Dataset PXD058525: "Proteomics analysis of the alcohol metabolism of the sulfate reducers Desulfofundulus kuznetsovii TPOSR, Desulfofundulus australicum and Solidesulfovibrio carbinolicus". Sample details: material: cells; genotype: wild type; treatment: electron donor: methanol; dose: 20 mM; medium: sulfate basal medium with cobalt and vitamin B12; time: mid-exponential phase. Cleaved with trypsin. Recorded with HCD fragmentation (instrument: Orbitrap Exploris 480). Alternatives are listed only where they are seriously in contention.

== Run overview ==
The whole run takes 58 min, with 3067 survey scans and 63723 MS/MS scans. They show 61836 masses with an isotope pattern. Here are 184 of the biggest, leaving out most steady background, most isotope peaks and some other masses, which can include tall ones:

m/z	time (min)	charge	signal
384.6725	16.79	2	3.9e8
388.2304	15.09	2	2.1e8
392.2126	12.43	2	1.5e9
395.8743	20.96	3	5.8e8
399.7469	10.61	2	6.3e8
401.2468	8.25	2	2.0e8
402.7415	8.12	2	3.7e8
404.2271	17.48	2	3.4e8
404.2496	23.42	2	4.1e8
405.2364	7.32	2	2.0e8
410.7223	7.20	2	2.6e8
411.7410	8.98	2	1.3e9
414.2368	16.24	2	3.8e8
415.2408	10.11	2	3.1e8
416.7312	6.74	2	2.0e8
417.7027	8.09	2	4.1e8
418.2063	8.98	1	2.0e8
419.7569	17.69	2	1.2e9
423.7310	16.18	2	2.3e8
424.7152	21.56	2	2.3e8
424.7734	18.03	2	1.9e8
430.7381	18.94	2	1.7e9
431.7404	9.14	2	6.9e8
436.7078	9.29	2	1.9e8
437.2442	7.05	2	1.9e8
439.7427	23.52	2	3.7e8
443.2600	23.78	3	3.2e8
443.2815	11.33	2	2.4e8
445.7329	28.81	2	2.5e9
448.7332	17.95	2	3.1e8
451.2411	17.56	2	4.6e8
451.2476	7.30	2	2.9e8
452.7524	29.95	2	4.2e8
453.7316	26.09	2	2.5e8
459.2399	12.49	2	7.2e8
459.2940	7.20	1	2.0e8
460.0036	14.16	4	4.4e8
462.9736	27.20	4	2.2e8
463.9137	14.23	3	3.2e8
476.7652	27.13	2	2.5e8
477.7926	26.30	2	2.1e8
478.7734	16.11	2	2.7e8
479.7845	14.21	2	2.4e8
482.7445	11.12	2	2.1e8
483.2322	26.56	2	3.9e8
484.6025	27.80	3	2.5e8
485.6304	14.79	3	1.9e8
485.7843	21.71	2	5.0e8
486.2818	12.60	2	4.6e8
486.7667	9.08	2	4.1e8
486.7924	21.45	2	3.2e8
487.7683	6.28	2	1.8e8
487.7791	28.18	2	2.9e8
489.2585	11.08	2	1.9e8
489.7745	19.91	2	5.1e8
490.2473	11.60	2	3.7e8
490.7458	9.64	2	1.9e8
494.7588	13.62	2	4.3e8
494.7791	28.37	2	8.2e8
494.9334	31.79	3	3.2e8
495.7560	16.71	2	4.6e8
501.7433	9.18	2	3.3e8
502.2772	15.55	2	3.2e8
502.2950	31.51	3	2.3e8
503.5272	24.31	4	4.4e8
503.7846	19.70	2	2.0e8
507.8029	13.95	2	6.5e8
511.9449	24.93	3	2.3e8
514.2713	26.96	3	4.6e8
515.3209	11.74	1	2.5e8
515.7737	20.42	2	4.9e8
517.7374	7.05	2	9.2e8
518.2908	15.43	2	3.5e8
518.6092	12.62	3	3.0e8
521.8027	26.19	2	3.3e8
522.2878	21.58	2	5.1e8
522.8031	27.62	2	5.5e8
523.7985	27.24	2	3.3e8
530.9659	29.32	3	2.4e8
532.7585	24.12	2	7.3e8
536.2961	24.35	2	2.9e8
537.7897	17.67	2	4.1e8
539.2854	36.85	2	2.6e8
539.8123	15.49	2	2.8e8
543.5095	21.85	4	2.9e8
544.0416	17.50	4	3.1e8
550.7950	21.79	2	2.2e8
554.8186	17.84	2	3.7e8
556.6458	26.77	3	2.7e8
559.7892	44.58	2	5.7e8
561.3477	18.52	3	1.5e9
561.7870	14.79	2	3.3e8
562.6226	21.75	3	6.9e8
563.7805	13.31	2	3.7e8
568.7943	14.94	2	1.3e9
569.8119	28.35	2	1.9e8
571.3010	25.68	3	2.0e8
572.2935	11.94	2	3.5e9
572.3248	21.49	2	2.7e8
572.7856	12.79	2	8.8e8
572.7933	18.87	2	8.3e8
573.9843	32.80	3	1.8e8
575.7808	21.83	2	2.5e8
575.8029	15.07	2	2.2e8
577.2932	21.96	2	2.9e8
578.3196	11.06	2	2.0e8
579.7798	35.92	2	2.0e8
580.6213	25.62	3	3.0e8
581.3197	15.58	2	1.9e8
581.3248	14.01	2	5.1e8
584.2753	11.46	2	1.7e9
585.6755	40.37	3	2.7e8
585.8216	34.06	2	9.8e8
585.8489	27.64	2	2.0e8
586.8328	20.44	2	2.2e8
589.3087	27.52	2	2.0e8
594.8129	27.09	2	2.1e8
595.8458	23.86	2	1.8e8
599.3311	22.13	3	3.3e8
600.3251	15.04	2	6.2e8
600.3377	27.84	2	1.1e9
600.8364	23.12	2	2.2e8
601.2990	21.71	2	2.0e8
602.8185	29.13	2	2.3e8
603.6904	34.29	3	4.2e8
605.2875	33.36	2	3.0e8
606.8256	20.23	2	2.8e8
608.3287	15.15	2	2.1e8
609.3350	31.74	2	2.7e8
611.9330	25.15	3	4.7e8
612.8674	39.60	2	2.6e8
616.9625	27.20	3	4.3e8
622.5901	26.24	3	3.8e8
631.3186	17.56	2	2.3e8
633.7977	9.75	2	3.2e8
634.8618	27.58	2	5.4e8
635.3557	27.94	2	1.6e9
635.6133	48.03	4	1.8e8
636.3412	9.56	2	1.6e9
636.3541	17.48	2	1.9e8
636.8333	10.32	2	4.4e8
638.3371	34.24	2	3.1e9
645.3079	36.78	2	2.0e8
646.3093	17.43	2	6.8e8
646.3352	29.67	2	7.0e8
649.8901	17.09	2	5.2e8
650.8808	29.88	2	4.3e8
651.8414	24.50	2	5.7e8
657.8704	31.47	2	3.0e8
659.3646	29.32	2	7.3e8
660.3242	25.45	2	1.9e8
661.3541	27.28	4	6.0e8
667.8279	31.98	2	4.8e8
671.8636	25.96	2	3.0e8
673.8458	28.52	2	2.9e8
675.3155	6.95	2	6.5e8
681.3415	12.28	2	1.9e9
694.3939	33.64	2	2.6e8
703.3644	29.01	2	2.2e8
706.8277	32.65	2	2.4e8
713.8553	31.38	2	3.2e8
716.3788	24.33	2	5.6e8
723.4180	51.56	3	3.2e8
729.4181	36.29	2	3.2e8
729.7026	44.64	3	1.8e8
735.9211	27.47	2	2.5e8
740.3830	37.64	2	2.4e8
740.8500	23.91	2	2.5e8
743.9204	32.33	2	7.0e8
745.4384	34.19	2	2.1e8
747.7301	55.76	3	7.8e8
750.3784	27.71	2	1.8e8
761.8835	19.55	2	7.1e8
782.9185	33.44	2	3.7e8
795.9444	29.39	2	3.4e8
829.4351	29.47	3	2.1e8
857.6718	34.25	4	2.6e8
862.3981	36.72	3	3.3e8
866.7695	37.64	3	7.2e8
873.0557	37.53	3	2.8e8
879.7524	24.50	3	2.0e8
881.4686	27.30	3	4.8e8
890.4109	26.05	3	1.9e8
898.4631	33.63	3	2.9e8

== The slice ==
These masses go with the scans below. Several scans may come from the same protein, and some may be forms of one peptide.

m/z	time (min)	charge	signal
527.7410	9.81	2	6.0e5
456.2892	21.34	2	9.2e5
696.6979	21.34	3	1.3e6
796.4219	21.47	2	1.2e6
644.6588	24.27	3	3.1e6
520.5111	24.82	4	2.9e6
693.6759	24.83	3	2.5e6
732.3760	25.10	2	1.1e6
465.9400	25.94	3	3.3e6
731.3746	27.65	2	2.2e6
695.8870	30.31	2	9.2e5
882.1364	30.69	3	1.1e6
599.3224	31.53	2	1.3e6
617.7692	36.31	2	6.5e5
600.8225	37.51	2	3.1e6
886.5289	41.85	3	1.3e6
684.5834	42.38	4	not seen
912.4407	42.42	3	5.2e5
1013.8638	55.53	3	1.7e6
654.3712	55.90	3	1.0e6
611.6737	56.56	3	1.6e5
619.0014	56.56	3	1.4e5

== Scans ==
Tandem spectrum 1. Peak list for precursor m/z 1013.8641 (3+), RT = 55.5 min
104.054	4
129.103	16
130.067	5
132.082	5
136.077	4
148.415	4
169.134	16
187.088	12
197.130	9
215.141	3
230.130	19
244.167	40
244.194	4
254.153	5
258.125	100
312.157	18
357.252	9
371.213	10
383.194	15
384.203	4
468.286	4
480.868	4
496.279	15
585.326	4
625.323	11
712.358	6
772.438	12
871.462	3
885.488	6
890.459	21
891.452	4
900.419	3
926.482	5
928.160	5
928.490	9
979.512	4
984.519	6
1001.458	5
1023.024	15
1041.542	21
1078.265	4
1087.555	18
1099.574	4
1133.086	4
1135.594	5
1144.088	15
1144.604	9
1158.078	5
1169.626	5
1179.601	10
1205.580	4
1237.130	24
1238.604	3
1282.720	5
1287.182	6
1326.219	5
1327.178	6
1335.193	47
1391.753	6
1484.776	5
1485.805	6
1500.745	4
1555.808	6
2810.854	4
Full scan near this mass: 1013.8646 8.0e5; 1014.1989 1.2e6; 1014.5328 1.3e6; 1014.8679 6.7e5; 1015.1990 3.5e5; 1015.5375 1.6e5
Annotated peaks: 244.167 y2 +PK, 357.252 y3 +L, 772.438 y7, 984.519 y9 +PD, 1041.542 y10 +G, 1169.626 y11 +K, 585.326 y11(2+), 1282.720 y12 +L, 1484.776 y14 +SD, 885.488 y17(2+) +TLA, 979.512 y19(2+) +GM, 1023.024 y20(2+) +S, 1087.555 y21(2+) +E, 1144.088 y22(2+) +L, 1179.601 y23(2+) +A, 1237.130 y24(2+) +D, 1335.193 y26(2+) +PV, 890.459 y26(3+), 928.160 y27(3+) +L, 258.125 b2 +AW, 371.213 b3 +L, 1555.808 b15, 129.103 y1-H2O, 1135.594 y22-NH3(2+), 230.130 a2, 169.134 int. PV-CO, 197.130 int. PV, 215.141 int. TL, 312.157 int. PVD, 383.194 int. PVDA, 496.279 int. PVDAL, 625.323 int. PVDALE, 104.054 immonium M, 928.490 y27(3+) M+1
Proposed peptide: AWLPVDALESGMTLASDLKGPDGNMLLPK
Estimated confidence: 0.99
Protein: Phosphohydrolase (C3Y92_18185, A0A4P6I4X0, Solidesulfovibrio carbinolicus)

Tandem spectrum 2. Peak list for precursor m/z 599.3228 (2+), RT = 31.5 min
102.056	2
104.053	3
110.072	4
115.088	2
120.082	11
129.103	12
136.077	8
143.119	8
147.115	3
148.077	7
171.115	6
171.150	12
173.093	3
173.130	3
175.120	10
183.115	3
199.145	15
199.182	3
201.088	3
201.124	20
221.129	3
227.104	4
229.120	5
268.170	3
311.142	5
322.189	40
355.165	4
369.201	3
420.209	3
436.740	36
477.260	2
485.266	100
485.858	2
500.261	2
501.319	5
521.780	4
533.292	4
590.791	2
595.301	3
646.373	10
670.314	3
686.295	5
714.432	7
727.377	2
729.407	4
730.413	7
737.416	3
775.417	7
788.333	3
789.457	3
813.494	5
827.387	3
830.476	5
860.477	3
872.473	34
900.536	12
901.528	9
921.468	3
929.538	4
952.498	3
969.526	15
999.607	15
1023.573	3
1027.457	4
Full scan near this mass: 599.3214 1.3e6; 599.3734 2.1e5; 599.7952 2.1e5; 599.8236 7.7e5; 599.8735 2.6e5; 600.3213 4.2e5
Annotated peaks: 175.120 y1 +R, 420.209 y3 +NM, 533.292 y4 +I, 646.373 y5 +L, 775.417 y6 +E, 872.473 y7 +P, 436.740 y7(2+), 969.526 y8 +P, 485.266 y8(2+), 229.120 b2 +DI, 952.498 y8-NH3, 201.124 a2, 227.104 int. PE, 102.056 immonium E, 104.053 immonium M
Proposed peptide: DIPPELINMR
Estimated confidence: 0.99
Protein: Phosphohydrolase (C3Y92_18185, A0A4P6I4X0, Solidesulfovibrio carbinolicus)

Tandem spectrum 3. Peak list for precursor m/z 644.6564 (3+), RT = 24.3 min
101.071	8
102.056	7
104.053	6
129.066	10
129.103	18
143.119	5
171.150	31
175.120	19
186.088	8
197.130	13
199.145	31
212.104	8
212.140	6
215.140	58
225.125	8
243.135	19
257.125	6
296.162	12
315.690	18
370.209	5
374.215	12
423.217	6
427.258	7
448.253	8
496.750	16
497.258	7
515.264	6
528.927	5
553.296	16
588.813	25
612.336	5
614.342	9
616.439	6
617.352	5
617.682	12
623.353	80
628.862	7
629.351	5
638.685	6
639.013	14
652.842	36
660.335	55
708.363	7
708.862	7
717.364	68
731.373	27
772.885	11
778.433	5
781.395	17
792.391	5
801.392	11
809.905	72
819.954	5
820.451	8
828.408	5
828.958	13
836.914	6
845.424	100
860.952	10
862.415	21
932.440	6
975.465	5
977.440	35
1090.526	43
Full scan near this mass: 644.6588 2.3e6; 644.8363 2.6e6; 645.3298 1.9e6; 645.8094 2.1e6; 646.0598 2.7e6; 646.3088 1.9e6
Annotated peaks: 175.120 y1 +R, 374.215 y3 +QA, 845.424 y7, 423.217 y7(2+), 496.750 y8(2+) +F, 553.296 y9(2+) +L, 588.813 y10(2+) +A, 652.842 y11(2+) +Q, 717.364 y12(2+) +E, 781.395 y13(2+) +Q, 809.905 y14(2+) +G, 243.135 b2 +EL, 828.408 y7-NH3, 975.465 y8-NH3, 708.363 y12-H2O(2+), 772.885 y13-NH3(2+), 801.392 y14-NH3(2+), 836.914 y15-NH3(2+), 225.125 b2-H2O, 296.162 b3-H2O, 102.056 a1, 215.140 a2, 129.066 int. AG, 186.088 int. GQ, 257.125 int. AGQ, 370.209 int. LAGQ, 101.071 immonium Q, 708.862 y12-H2O(2+) M+1
Proposed peptide: ELAGQEQALFAERDQAR
Estimated confidence: 0.90
Protein: Efflux RND transporter periplasmic adaptor subunit (C3Y92_00855, A0A4P6HV55, Solidesulfovibrio carbinolicus)

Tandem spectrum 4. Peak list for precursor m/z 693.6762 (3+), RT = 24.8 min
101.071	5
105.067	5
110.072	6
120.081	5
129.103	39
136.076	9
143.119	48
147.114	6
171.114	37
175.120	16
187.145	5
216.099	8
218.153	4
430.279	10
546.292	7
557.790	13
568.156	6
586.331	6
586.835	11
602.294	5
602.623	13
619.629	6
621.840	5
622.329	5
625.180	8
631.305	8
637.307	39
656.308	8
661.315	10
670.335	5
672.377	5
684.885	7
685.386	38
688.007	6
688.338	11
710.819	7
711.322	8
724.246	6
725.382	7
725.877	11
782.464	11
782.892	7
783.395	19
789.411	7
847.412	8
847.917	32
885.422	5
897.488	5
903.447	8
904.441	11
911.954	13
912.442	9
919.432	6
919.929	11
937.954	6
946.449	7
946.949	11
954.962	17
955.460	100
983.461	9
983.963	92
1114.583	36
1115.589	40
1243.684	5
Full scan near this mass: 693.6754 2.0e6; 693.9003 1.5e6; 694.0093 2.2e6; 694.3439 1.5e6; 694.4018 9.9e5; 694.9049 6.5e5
Annotated peaks: 175.120 y1 +R, 430.279 y4 +ALA, 586.331 y11(2+), 725.382 y13(2+) +YD, 782.892 y14(2+) +D, 847.412 y15(2+) +E, 954.962 y17(2+) +SQ, 171.114 b2 +AV, 946.449 y17-NH3(2+), 143.119 a2, 688.007 prec-NH3(3+), 101.071 immonium Q, 136.076 immonium Y, 688.338 prec-NH3(3+) M+1, 946.949 y17-NH3(2+) M+1
Proposed peptide: AVSQEDYDKARAEADALAR
Estimated confidence: 0.90
Protein: Efflux RND transporter periplasmic adaptor subunit (C3Y92_00855, A0A4P6HV55, Solidesulfovibrio carbinolicus)

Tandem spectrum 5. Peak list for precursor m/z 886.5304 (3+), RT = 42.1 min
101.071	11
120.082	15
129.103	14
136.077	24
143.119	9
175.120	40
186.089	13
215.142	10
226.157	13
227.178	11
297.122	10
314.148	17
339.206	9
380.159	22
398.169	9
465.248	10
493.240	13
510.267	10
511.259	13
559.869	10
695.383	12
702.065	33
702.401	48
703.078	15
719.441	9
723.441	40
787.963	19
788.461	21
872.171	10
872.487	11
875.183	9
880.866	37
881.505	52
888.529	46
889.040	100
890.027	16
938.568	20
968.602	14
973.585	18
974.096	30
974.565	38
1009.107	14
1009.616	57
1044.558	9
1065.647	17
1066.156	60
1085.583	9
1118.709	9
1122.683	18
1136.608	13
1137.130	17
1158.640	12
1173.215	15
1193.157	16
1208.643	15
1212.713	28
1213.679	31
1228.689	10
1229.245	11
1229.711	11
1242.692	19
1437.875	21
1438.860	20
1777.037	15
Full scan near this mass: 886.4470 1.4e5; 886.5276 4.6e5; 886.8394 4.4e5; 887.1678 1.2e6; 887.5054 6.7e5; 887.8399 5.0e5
Annotated peaks: 175.120 y1 +R, 968.602 y10, 1212.713 y12 +PF, 1437.875 y14 +PK, 719.441 y14(2+), 888.529 y18(2+), 973.585 y20(2+) +AV, 1009.107 y21(2+) +A, 1065.647 y22(2+) +L, 186.089 b2 +QG, 314.148 b3 +Q, 723.441 b15(2+), 297.122 b3-NH3, 398.169 b4-NH3, 510.267 b5-H2O, 511.259 b5-NH3, 695.383 b7-NH3, 101.071 a1, 880.866 prec-NH3(3+), 339.206 int. AAVP, 120.082 immonium F
Proposed peptide: QGQTILAAVPGLAPKPFPVTVAAVVGR
Estimated confidence: 0.90
Protein: Efflux RND transporter periplasmic adaptor subunit (C3Y92_00855, A0A4P6HV55, Solidesulfovibrio carbinolicus)

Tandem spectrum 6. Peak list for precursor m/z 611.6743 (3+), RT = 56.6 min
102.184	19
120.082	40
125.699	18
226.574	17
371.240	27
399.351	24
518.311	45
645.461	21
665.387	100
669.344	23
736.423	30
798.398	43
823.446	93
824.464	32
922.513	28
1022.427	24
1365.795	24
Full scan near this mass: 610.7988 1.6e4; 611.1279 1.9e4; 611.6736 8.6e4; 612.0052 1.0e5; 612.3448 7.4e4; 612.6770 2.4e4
Annotated peaks: 371.240 y3 +PVR, 518.311 y4 +F, 665.387 y5 +F, 736.423 y6 +A, 823.446 y7 +S, 922.513 y8 +V, 669.344 b7, 798.398 b8 +E, 120.082 immonium F
Proposed peptide: AGLAQVEEIVSAFFPVR
Estimated confidence: 0.99
Protein: Phosphohydrolase (C3Y92_18185, A0A4P6I4X0, Solidesulfovibrio carbinolicus)

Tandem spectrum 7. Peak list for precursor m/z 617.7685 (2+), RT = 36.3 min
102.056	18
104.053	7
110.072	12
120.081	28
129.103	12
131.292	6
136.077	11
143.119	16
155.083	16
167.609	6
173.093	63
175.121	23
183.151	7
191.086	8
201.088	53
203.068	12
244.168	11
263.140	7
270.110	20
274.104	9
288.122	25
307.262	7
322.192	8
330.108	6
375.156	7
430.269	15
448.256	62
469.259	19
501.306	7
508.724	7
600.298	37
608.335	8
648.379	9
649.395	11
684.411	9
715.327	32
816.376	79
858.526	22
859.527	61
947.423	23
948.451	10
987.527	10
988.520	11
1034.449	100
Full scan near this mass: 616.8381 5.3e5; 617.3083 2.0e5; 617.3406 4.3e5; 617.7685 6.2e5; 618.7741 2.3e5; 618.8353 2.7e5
Annotated peaks: 175.121 y1 +R, 322.192 y2 +F, 469.259 y3 +F, 600.298 y4 +M, 715.327 y5 +D, 816.376 y6 +T, 947.423 y7 +M, 1034.449 y8 +S, 201.088 b2 +AE, 288.122 b3 +S, 508.724 y8-H2O(2+), 270.110 b3-H2O, 173.093 a2, 102.056 immonium E, 104.053 immonium M, 120.081 immonium F
Proposed peptide: AESMTDMFFR
Estimated confidence: 0.99
Protein: Phosphohydrolase (C3Y92_18185, A0A4P6I4X0, Solidesulfovibrio carbinolicus)
Likely co-fragmented peptide: SDATPLFAALAR (2+, m/z 616.84): 203.068 b2, 274.104 b3, 375.156 b4, 858.526 y8, 987.527 b10

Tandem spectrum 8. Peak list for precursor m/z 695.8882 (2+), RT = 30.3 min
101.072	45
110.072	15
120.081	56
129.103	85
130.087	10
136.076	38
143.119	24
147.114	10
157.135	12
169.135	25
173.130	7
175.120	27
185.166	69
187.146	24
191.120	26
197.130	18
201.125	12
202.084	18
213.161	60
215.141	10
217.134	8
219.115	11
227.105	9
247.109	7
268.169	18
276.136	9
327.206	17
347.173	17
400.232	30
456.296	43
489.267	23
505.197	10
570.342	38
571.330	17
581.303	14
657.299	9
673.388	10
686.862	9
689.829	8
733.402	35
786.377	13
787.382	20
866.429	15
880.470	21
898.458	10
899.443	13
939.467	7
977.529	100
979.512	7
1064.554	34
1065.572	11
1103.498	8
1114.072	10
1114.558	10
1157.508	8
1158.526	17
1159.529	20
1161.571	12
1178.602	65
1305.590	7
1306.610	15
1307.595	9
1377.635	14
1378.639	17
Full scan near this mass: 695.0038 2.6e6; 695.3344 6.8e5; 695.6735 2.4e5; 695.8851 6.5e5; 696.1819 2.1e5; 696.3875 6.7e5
Annotated peaks: 175.120 y1 +R, 400.232 y3 +PQ, 570.342 y5 +GL, 733.402 y6 +Y, 880.470 y7 +F, 977.529 y8 +P, 489.267 y8(2+), 1064.554 y9 +S, 1178.602 y10 +N, 213.161 b2 +LV, 327.206 b3 +N, 1161.571 y10-NH3, 185.166 a2, 202.084 int. NS, 268.169 int. GLP, 101.072 immonium Q, 120.081 immonium F, 136.076 immonium Y
Proposed peptide: LVNSPFYGLPQR
Estimated confidence: 0.90
Protein: Phosphohydrolase (C3Y92_18185, A0A4P6I4X0, Solidesulfovibrio carbinolicus)

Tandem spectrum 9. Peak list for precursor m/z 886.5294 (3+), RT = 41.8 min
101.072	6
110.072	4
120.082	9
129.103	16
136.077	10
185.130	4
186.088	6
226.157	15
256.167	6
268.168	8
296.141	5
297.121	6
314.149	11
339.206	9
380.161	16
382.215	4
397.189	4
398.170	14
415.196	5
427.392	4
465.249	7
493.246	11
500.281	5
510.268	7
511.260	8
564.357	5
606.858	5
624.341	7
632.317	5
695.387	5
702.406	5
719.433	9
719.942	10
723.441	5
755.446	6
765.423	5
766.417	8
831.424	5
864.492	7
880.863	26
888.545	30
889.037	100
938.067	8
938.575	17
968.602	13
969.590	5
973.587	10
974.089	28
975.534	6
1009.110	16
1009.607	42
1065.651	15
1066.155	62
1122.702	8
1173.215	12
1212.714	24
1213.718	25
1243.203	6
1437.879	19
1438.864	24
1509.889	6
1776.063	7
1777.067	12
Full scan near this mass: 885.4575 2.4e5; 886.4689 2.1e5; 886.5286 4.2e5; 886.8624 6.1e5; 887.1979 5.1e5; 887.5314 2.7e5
The same precursor as scan 5 and at about the same time. Recurring here: that scan's y10, y12, y14, y14(2+), y18(2+), y20(2+), y21(2+) and y22(2+).
Annotated peaks: 968.602 y10, 1212.714 y12 +PF, 606.858 y12(2+), 1437.879 y14 +PK, 719.433 y14(2+), 1776.063 y18, 888.545 y18(2+), 938.067 y19(2+) +V, 973.587 y20(2+) +A, 1009.110 y21(2+) +A, 1065.651 y22(2+) +L, 186.088 b2 +QG, 314.149 b3 +Q, 415.196 b4 +T, 723.441 b15(2+), 1213.718 b25(2+), 755.446 y8-NH3, 296.141 b3-H2O, 297.121 b3-NH3, 397.189 b4-H2O, 398.170 b4-NH3, 510.268 b5-H2O, 511.260 b5-NH3, 624.341 b6-NH3, 695.387 b7-NH3, 765.423 b8-H2O, 766.417 b8-NH3, 864.492 b9-H2O, 101.072 a1, 880.863 prec-NH3(3+), 185.130 int. LA, 226.157 int. PK, 256.167 int. LAA, 268.168 int. AVP, 339.206 int. AAVP, 564.357 int. PGLAPK, 120.082 immonium F, 1777.067 y18 M+1
Proposed peptide: QGQTILAAVPGLAPKPFPVTVAAVVGR
Estimated confidence: 0.90
Protein: Efflux RND transporter periplasmic adaptor subunit (C3Y92_00855, A0A4P6HV55, Solidesulfovibrio carbinolicus)

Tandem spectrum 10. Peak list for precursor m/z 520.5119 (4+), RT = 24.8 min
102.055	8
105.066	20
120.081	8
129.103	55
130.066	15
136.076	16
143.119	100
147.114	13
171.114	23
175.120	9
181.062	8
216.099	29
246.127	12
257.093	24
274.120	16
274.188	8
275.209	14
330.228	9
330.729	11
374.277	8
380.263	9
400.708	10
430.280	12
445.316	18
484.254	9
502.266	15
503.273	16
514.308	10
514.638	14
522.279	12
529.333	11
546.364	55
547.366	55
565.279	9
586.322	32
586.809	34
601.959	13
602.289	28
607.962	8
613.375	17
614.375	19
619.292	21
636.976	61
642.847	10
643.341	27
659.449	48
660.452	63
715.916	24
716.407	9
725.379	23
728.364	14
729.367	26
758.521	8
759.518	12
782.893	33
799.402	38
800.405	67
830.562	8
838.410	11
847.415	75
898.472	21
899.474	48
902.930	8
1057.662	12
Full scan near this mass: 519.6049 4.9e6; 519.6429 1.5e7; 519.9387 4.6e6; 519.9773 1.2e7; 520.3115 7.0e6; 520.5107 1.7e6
Same neutral mass as scan 4, in a different charge state and at about the same time. Shared peaks include that scan's b2, y1, y4, y13(2+), y14(2+) and y15(2+).
Annotated peaks: 175.120 y1 +R, 430.280 y4 +ALA, 725.379 y13(2+), 782.893 y14(2+) +D, 847.415 y15(2+) +E, 565.279 y15(3+), 607.962 y16(3+) +Q, 636.976 y17(3+) +S, 171.114 b2 +AV, 728.364 y7-NH3, 799.402 y8-NH3, 838.410 y15-H2O(2+), 902.930 y16-NH3(2+), 143.119 a2, 102.055 immonium E, 136.076 immonium Y
Proposed peptide: AVSQEDYDKARAEADALAR
Estimated confidence: 0.99
Protein: Efflux RND transporter periplasmic adaptor subunit (C3Y92_00855, A0A4P6HV55, Solidesulfovibrio carbinolicus)
Likely co-fragmented peptide: KPFEPEAVLTAVKK (3+, m/z 519.64): 147.114 y1, 275.209 y2, 374.277 y3, 445.316 y4, 502.266 b4, 546.364 y5, 659.449 y6, 758.521 y7, 898.472 b8

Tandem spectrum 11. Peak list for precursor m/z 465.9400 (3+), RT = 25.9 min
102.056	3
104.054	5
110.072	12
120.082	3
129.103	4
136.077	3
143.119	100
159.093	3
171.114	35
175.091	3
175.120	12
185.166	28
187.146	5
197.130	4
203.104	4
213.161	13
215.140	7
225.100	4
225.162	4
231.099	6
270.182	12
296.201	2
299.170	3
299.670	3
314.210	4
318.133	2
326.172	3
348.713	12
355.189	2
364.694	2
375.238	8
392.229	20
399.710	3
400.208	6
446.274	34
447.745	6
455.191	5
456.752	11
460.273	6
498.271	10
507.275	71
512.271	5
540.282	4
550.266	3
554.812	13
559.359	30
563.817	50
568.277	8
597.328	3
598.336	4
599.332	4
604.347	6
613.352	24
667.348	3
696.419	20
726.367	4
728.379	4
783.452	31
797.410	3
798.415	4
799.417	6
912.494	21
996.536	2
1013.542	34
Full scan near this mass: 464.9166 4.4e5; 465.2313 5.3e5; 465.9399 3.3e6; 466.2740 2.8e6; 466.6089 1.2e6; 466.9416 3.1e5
Annotated peaks: 175.120 y1 +R, 375.238 y3 +SL, 446.274 y4 +A, 559.359 y5 +I, 696.419 y6 +H, 348.713 y6(2+), 783.452 y7 +S, 392.229 y7(2+), 912.494 y8 +E, 456.752 y8(2+), 1013.542 y9 +T, 507.275 y9(2+), 563.817 y10(2+) +L, 171.114 b2 +GI, 270.182 b3 +V, 554.812 b11(2+), 447.745 y8-H2O(2+), 498.271 y9-H2O(2+), 604.347 y11-H2O(2+), 143.119 a2, 185.166 int. IV-CO, 187.146 int. LT-CO, 197.130 int. LT-H2O, 203.104 int. TE-CO, 213.161 int. IV, 215.140 int. LT, 225.100 int. SH, 231.099 int. TE, 296.201 int. VLT-H2O, 314.210 int. VLT, 318.133 int. TES, 455.191 int. TESH, 102.056 immonium E, 110.072 immonium H
Proposed peptide: GIVLTESHIASLR
Estimated confidence: 0.99
Protein: Phosphohydrolase (C3Y92_18185, A0A4P6I4X0, Solidesulfovibrio carbinolicus)

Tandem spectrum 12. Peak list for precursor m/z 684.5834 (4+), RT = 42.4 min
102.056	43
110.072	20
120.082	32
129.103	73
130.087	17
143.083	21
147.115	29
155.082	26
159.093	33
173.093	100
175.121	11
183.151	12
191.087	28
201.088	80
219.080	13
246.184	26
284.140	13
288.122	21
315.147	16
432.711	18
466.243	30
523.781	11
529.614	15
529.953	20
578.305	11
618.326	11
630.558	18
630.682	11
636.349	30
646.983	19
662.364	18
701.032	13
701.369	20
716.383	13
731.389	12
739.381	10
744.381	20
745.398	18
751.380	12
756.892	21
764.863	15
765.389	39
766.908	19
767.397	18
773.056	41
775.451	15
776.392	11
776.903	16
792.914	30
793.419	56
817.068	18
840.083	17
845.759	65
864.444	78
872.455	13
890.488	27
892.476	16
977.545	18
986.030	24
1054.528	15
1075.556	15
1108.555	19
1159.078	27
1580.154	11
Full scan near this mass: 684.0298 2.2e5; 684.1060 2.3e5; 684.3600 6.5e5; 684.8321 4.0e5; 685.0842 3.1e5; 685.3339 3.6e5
Annotated peaks: 147.115 y1 +K, 246.184 y2 +V, 775.451 y7, 890.488 y8 +D, 701.032 y18(3+), 1108.555 y19(2+) +D, 739.381 y19(3+), 1159.078 y20(2+) +T, 773.056 y20(3+), 845.759 y22(3+) +SM, 201.088 b2 +AE, 288.122 b3 +S, 129.103 y1-H2O, 130.087 y1-NH3, 173.093 a2, 102.056 immonium E, 120.082 immonium F, 701.369 y18(3+) M+1
Proposed peptide: AESMTDMFFREEGSVKDIVTSEVK
Estimated confidence: 0.90
Protein: Phosphohydrolase (C3Y92_18185, A0A4P6I4X0, Solidesulfovibrio carbinolicus)

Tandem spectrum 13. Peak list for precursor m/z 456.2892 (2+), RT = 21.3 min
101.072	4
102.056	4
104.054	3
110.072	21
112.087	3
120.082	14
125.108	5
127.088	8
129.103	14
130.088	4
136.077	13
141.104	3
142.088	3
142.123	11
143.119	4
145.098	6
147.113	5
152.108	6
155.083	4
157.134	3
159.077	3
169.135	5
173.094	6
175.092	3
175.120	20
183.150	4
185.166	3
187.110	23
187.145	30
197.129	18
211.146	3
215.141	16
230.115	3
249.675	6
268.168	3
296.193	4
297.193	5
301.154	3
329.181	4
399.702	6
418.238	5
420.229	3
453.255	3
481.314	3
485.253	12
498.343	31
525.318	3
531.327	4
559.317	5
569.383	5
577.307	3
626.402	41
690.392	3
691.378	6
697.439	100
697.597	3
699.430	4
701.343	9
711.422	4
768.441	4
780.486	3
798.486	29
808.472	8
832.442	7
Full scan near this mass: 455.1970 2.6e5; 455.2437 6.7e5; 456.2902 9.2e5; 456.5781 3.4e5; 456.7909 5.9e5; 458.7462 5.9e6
Annotated peaks: 175.120 y1 +R, 498.343 y4 +PIL, 249.675 y4(2+), 569.383 y5 +A, 626.402 y6 +G, 697.439 y7 +A, 798.486 y8 +T, 215.141 b2 +LT, 481.314 y4-NH3, 197.129 b2-H2O, 268.168 b3-H2O, 187.145 a2, 145.098 int. TA-CO, 155.083 int. TA-H2O, 173.094 int. TA, 183.150 int. PI-CO, 211.146 int. PI, 230.115 int. TAG, 301.154 int. TAGA, 112.087 immonium R-NH3
Proposed peptide: LTAGAPILR
Estimated confidence: 0.98
Protein: Efflux RND transporter periplasmic adaptor subunit (C3Y92_00855, A0A4P6HV55, Solidesulfovibrio carbinolicus)

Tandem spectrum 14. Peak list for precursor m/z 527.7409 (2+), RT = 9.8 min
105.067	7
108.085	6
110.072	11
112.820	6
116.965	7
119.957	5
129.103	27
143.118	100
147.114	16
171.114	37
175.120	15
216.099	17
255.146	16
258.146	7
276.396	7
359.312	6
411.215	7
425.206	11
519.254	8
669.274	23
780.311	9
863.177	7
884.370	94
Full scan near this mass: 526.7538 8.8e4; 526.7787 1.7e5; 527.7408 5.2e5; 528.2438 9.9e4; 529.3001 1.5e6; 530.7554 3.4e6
Annotated peaks: 147.114 y1 +K, 425.206 y3 +YD, 669.274 y5 +ED, 884.370 y7 +SQ, 171.114 b2 +AV, 258.146 b3 +S, 129.103 y1-H2O, 780.311 y6-NH3, 143.118 a2, 216.099 int. SQ
Proposed peptide: AVSQEDYDK
Estimated confidence: 0.99
Protein: Efflux RND transporter periplasmic adaptor subunit (C3Y92_00855, A0A4P6HV55, Solidesulfovibrio carbinolicus)

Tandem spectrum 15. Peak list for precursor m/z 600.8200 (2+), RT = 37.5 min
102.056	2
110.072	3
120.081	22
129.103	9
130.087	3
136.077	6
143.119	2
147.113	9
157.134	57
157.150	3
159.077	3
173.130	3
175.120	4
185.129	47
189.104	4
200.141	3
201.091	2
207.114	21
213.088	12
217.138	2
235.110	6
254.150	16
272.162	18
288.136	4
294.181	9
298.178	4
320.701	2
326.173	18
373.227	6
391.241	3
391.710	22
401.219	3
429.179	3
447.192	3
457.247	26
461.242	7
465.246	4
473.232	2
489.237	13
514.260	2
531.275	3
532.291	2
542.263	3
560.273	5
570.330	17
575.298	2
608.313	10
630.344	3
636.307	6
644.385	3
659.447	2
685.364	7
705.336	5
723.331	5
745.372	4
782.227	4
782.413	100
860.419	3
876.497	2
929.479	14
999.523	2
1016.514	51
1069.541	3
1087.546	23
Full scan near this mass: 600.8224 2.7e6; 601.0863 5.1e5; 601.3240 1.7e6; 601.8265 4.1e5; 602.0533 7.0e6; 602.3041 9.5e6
Annotated peaks: 147.113 y1 +K, 294.181 y2 +F, 457.247 y3 +Y, 570.330 y4 +I, 685.364 y5 +D, 782.413 y6 +P, 391.710 y6(2+), 929.479 y7 +F, 465.246 y7(2+), 1016.514 y8 +S, 1087.546 y9 +A, 185.129 b2 +LA, 272.162 b3 +S, 129.103 y1-H2O, 130.087 y1-NH3, 1069.541 y9-H2O, 254.150 b3-H2O, 401.219 b4-H2O, 157.134 a2, 159.077 int. AS, 207.114 int. SF-CO, 213.088 int. PD, 235.110 int. SF, 326.173 int. PDI, 447.192 int. SFPD, 489.237 int. PDIY, 636.307 int. PDIYF, 120.081 immonium F, 136.077 immonium Y
Proposed peptide: LASFPDIYFK
Estimated confidence: 0.99
Protein: Phosphohydrolase (C3Y92_18185, A0A4P6I4X0, Solidesulfovibrio carbinolicus)

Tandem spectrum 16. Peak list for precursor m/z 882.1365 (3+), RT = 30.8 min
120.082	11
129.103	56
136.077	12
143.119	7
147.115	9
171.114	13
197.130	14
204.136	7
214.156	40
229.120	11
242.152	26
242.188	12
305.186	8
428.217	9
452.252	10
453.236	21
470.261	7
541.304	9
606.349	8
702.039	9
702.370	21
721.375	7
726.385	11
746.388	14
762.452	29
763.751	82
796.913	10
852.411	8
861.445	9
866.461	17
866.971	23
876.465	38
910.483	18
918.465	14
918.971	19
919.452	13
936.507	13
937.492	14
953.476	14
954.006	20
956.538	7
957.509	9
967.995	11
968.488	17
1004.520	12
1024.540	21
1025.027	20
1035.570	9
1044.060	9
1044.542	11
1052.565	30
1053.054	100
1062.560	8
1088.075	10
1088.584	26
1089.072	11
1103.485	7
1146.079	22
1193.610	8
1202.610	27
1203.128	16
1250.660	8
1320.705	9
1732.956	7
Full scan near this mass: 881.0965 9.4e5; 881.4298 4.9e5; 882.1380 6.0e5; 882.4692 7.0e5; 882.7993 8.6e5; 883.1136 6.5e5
Annotated peaks: 147.115 y1 +K, 305.186 y3 +SA, 606.349 y6 +TSL, 721.375 y7 +D, 936.507 y9 +SK, 1035.570 y10 +V, 1320.705 y13 +ADV, 866.461 y17(2+), 953.476 y19(2+) +SS, 1088.075 y22(2+) +APT, 242.152 b2 +QI, 470.261 b4 +LD, 541.304 b5 +A, 129.103 y1-H2O, 1193.610 y24-NH3(2+), 452.252 b4-H2O, 453.236 b4-NH3, 954.006 b19-NH3(2+), 214.156 a2, 876.465 prec-NH3(3+), 1088.584 y22(2+) M+1
Proposed peptide: QILDAPTSSPSQVADVVSKDTSLSAK
Estimated confidence: 0.90
Protein: Phosphohydrolase (C3Y92_18185, A0A4P6I4X0, Solidesulfovibrio carbinolicus)

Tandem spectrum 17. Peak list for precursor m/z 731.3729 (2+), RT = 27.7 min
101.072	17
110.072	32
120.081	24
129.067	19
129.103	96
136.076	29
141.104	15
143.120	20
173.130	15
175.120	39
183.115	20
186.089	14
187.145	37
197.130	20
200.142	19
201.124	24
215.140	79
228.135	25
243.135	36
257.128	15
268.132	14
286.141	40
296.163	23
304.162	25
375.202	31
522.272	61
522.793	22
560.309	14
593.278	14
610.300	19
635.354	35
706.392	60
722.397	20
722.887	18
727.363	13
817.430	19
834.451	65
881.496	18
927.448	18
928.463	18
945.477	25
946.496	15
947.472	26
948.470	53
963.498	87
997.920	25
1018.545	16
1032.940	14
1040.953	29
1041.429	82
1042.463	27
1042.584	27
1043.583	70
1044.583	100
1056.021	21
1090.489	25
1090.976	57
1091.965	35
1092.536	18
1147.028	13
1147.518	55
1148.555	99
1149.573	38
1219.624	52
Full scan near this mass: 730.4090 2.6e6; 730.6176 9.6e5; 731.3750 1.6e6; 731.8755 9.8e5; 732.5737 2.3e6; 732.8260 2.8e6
Compared with scan 3, the neutral mass is about 470.22 Da lighter. Recurring here: scan 3's b2 and y1. Moved by the same mass: that scan's y7 to 375.202 (y3 here).
Annotated peaks: 175.120 y1 +R, 304.162 y2 +E, 375.202 y3 +A, 522.272 y4 +F, 635.354 y5 +L, 706.392 y6 +A, 834.451 y7 +Q, 963.498 y8 +E, 1148.555 y10 +GQ, 1219.624 y11 +A, 610.300 y11(2+), 243.135 b2 +EL, 817.430 y7-NH3, 945.477 y8-H2O, 296.163 b3-H2O, 215.140 a2, 257.128 int. AGQ, 101.072 immonium Q, 120.081 immonium F
Proposed peptide: ELAGQEQALFAER
Estimated confidence: 0.99
Protein: Efflux RND transporter periplasmic adaptor subunit (C3Y92_00855, A0A4P6HV55, Solidesulfovibrio carbinolicus)

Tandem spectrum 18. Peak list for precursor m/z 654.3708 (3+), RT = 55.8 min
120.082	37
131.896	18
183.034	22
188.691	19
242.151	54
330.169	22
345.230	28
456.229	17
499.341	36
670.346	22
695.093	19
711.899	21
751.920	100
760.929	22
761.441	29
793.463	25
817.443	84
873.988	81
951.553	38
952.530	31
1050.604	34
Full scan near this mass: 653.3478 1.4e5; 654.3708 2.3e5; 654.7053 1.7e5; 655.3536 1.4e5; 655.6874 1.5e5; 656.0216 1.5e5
Compared with scan 6, this peptide measures about 128.09 Da heavier. Moved by the same mass: that scan's y3 to 499.341 (y4 here), y5 to 793.463 (y6 here), y7 to 951.553 (y8 here), y8 to 1050.604 (y9 here).
Annotated peaks: 499.341 y4, 793.463 y6 +FF, 951.553 y8 +SA, 1050.604 y9 +V, 760.929 y13(2+), 242.151 b3 +AGL, 751.920 y13-H2O(2+), 120.082 immonium F
Proposed peptide: AGLAQVEEIVSAFFPVRK
Estimated confidence: 0.90
Protein: Phosphohydrolase (C3Y92_18185, A0A4P6I4X0, Solidesulfovibrio carbinolicus)

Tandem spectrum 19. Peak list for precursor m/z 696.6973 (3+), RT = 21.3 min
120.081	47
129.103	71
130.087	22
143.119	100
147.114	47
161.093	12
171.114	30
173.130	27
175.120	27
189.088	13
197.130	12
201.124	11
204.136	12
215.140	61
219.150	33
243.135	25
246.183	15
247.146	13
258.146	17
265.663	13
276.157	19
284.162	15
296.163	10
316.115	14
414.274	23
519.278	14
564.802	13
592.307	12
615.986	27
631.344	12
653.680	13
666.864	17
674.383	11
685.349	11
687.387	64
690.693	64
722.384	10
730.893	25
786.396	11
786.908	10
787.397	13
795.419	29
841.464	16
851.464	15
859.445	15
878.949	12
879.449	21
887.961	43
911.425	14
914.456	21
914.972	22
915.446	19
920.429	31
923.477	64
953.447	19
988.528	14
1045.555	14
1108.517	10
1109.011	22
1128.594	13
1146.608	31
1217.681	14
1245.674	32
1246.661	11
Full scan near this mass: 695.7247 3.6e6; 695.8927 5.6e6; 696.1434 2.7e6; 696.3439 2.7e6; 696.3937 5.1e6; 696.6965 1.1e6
Relative to scan 3, this peptide measures about 156.12 Da heavier. Shared peaks include scan 3's b2 and y1. Shifted by that mass, divided by the ion's charge: that scan's y9(2+) to 631.344 (y10(2+) here), y10(2+) to 666.864 (y11(2+) here), y11(2+) to 730.893 (y12(2+) here), y12(2+) to 795.419 (y13(2+) here), y13(2+) to 859.445 (y14(2+) here).
Annotated peaks: 175.120 y1 +R, 265.663 y4(2+) +QAR, 631.344 y10(2+), 666.864 y11(2+) +A, 730.893 y12(2+) +Q, 795.419 y13(2+) +E, 859.445 y14(2+) +Q, 887.961 y15(2+) +G, 592.307 y15(3+), 923.477 y16(2+) +A, 615.986 y16(3+), 653.680 y17(3+) +L, 243.135 b2 +EL, 722.384 y12-NH3(2+), 786.396 y13-H2O(2+), 786.908 y13-NH3(2+), 878.949 y15-H2O(2+), 879.449 y15-NH3(2+), 914.456 y16-H2O(2+), 914.972 y16-NH3(2+), 296.163 b3-H2O, 215.140 a2, 690.693 prec-H2O(3+), 120.081 immonium F
Proposed peptide: ELAGQEQALFAERDQARR
Estimated confidence: 0.99
Protein: Efflux RND transporter periplasmic adaptor subunit (C3Y92_00855, A0A4P6HV55, Solidesulfovibrio carbinolicus)

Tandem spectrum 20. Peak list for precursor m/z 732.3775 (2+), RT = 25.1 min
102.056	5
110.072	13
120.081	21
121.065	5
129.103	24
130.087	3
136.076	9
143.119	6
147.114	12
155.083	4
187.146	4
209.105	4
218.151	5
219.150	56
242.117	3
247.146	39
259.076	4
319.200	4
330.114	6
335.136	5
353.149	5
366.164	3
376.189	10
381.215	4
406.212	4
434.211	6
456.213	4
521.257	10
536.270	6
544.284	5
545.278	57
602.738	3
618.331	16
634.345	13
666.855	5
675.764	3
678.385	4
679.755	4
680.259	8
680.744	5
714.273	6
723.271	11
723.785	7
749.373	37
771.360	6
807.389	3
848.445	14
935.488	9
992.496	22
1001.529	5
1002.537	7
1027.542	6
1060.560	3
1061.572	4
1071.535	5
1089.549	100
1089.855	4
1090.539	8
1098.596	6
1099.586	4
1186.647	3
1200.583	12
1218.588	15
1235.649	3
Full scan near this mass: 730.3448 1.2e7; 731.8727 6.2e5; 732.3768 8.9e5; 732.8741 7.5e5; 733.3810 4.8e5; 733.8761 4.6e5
Annotated peaks: 147.114 y1 +K, 218.151 y2 +A, 381.215 y3 +Y, 544.284 y4 +Y, 1027.542 y9, 1098.596 y10 +A, 1235.649 y11 +H, 618.331 y11(2+), 666.855 y12(2+) +P, 366.164 b3 +MPH, 807.389 b8, 129.103 y1-H2O, 130.087 y1-NH3, 102.056 immonium E, 110.072 immonium H, 136.076 immonium Y
Proposed peptide: MPHAAVEAIYYAK
Estimated confidence: 0.90
Protein: Phosphohydrolase (C3Y92_18185, A0A4P6I4X0, Solidesulfovibrio carbinolicus)

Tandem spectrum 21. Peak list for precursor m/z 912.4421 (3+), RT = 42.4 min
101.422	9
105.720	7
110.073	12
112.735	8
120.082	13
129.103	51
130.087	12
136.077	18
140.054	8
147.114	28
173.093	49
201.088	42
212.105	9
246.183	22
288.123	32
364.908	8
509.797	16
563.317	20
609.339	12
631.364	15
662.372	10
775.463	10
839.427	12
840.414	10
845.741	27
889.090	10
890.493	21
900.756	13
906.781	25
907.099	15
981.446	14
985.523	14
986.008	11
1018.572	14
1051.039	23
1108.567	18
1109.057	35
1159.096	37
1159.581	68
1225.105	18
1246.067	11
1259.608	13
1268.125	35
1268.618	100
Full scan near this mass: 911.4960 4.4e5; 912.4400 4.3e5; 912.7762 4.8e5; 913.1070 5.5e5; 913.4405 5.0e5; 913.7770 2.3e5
Same neutral mass as scan 12, in a different charge state and at about the same time. Recurring here: scan 12's b2, b3, y1, y2, y7, y8, y19(2+) and y20(2+).
Annotated peaks: 147.114 y1 +K, 246.183 y2 +V, 563.317 y5 +TSE, 662.372 y6 +V, 775.463 y7 +I, 890.493 y8 +D, 1018.572 y9 +K, 509.797 y9(2+), 631.364 y12(2+) +GSV, 985.523 y17(2+), 1051.039 y18(2+) +M, 1108.567 y19(2+) +D, 1159.096 y20(2+) +T, 1268.125 y22(2+) +SM, 201.088 b2 +AE, 288.123 b3 +S, 129.103 y1-H2O, 130.087 y1-NH3, 1259.608 y22-NH3(2+), 173.093 a2, 906.781 prec-NH3(3+), 120.082 immonium F, 1268.618 y22(2+) M+1
Proposed peptide: AESMTDMFFREEGSVKDIVTSEVK
Estimated confidence: 0.99
Protein: Phosphohydrolase (C3Y92_18185, A0A4P6I4X0, Solidesulfovibrio carbinolicus)

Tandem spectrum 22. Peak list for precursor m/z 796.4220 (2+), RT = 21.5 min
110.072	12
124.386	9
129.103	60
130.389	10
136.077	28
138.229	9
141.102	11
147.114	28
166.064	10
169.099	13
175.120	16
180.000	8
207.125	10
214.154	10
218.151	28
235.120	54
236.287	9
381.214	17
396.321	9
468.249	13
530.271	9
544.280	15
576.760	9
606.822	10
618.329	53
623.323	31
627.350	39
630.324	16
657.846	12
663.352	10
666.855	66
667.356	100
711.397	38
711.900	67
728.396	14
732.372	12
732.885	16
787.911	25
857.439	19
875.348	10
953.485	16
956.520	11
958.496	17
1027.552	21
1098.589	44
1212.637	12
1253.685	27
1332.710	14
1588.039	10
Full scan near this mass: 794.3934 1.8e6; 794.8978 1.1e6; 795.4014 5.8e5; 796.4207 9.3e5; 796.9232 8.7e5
Against scan 20, the neutral mass is about 128.09 Da heavier. Shared peaks include that scan's y1, y2, y3, y4, y9, y10, y11(2+) and y12(2+).
Annotated peaks: 147.114 y1 +K, 218.151 y2 +A, 381.214 y3 +Y, 544.280 y4 +Y, 728.396 y6 +AI, 857.439 y7 +E, 956.520 y8 +V, 1027.552 y9 +A, 1098.589 y10 +A, 618.329 y11(2+) +H, 1332.710 y12 +P, 666.855 y12(2+), 732.372 y13(2+) +M, 468.249 b9(2+), 129.103 y1-H2O, 657.846 y12-H2O(2+), 787.911 prec-NH3(2+), 110.072 immonium H, 136.077 immonium Y, 667.356 y12(2+) M+1
Proposed peptide: KMPHAAVEAIYYAK
Estimated confidence: 0.99
Protein: Phosphohydrolase (C3Y92_18185, A0A4P6I4X0, Solidesulfovibrio carbinolicus)

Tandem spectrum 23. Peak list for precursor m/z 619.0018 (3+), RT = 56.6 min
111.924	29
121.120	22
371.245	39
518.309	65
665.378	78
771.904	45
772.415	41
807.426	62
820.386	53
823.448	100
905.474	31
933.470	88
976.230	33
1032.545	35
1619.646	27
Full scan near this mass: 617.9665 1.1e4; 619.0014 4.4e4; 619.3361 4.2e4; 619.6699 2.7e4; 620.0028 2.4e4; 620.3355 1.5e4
Against scan 6, this peptide measures about 21.98 Da heavier. Recurring here: scan 6's y3, y4, y5 and y7. Moved by the same mass: that scan's b8 to 820.386.
Annotated peaks: 371.245 y3 +PVR, 518.309 y4 +F, 665.378 y5 +F, 823.448 y7 +SA, 771.904 y13(2+), 807.426 y14(2+) +A, 820.386 b8, 933.470 b9 +I, 1032.545 b10 +V, 905.474 y8-NH3
Proposed peptide: AGLAQVEEIVSAFFPVR with a sodium ion in place of a proton (+21.982 Da) (unlocalised)
Estimated confidence: 0.90
Protein: Phosphohydrolase (C3Y92_18185, A0A4P6I4X0, Solidesulfovibrio carbinolicus)

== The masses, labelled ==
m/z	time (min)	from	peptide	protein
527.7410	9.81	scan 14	AVSQEDYDK	Efflux RND transporter periplasmic adaptor subunit (A0A4P6HV55)
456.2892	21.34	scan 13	LTAGAPILR	Efflux RND transporter periplasmic adaptor subunit (A0A4P6HV55)
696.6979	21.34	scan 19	ELAGQEQALFAERDQARR	Efflux RND transporter periplasmic adaptor subunit (A0A4P6HV55)
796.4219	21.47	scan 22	KMPHAAVEAIYYAK	Phosphohydrolase (A0A4P6I4X0)
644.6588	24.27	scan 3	ELAGQEQALFAERDQAR	Efflux RND transporter periplasmic adaptor subunit (A0A4P6HV55)
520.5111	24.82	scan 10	AVSQEDYDKARAEADALAR	Efflux RND transporter periplasmic adaptor subunit (A0A4P6HV55)
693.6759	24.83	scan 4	AVSQEDYDKARAEADALAR	Efflux RND transporter periplasmic adaptor subunit (A0A4P6HV55)
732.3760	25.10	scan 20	MPHAAVEAIYYAK	Phosphohydrolase (A0A4P6I4X0)
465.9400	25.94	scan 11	GIVLTESHIASLR	Phosphohydrolase (A0A4P6I4X0)
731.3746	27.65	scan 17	ELAGQEQALFAER	Efflux RND transporter periplasmic adaptor subunit (A0A4P6HV55)
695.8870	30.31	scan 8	LVNSPFYGLPQR	Phosphohydrolase (A0A4P6I4X0)
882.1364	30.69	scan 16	QILDAPTSSPSQVADVVSKDTSLSAK	Phosphohydrolase (A0A4P6I4X0)
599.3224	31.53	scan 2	DIPPELINMR	Phosphohydrolase (A0A4P6I4X0)
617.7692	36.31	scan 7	AESMTDMFFR	Phosphohydrolase (A0A4P6I4X0)
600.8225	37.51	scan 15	LASFPDIYFK	Phosphohydrolase (A0A4P6I4X0)
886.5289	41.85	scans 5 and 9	QGQTILAAVPGLAPKPFPVTVAAVVGR	Efflux RND transporter periplasmic adaptor subunit (A0A4P6HV55)
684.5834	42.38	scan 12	AESMTDMFFREEGSVKDIVTSEVK	Phosphohydrolase (A0A4P6I4X0)
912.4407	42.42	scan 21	AESMTDMFFREEGSVKDIVTSEVK	Phosphohydrolase (A0A4P6I4X0)
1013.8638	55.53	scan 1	AWLPVDALESGMTLASDLKGPDGNMLLPK	Phosphohydrolase (A0A4P6I4X0)
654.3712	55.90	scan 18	AGLAQVEEIVSAFFPVRK	Phosphohydrolase (A0A4P6I4X0)
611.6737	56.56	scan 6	AGLAQVEEIVSAFFPVR	Phosphohydrolase (A0A4P6I4X0)
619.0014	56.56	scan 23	AGLAQVEEIVSAFFPVR, carrying a sodium ion in place of a proton (+21.982 Da) at an undetermined site	Phosphohydrolase (A0A4P6I4X0)

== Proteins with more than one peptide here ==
- Scans 1, 2, 6, 7, 8, 11, 12, 15, 16, 18, 20, 21, 22 and 23: 12 peptides of Phosphohydrolase (C3Y92_18185, A0A4P6I4X0, Solidesulfovibrio carbinolicus). These scans cover residues 2-43, 123-156, 159-184, 188-199, 230-239, 284-297 and 398-415 of its 416 residues.
- Scans 3, 4, 5, 9, 10, 13, 14, 17 and 19: 7 peptides of Efflux RND transporter periplasmic adaptor subunit (C3Y92_00855, A0A4P6HV55, Solidesulfovibrio carbinolicus). These scans cover residues 81-89, 94-111, 138-156 and 235-261 of its 399 residues.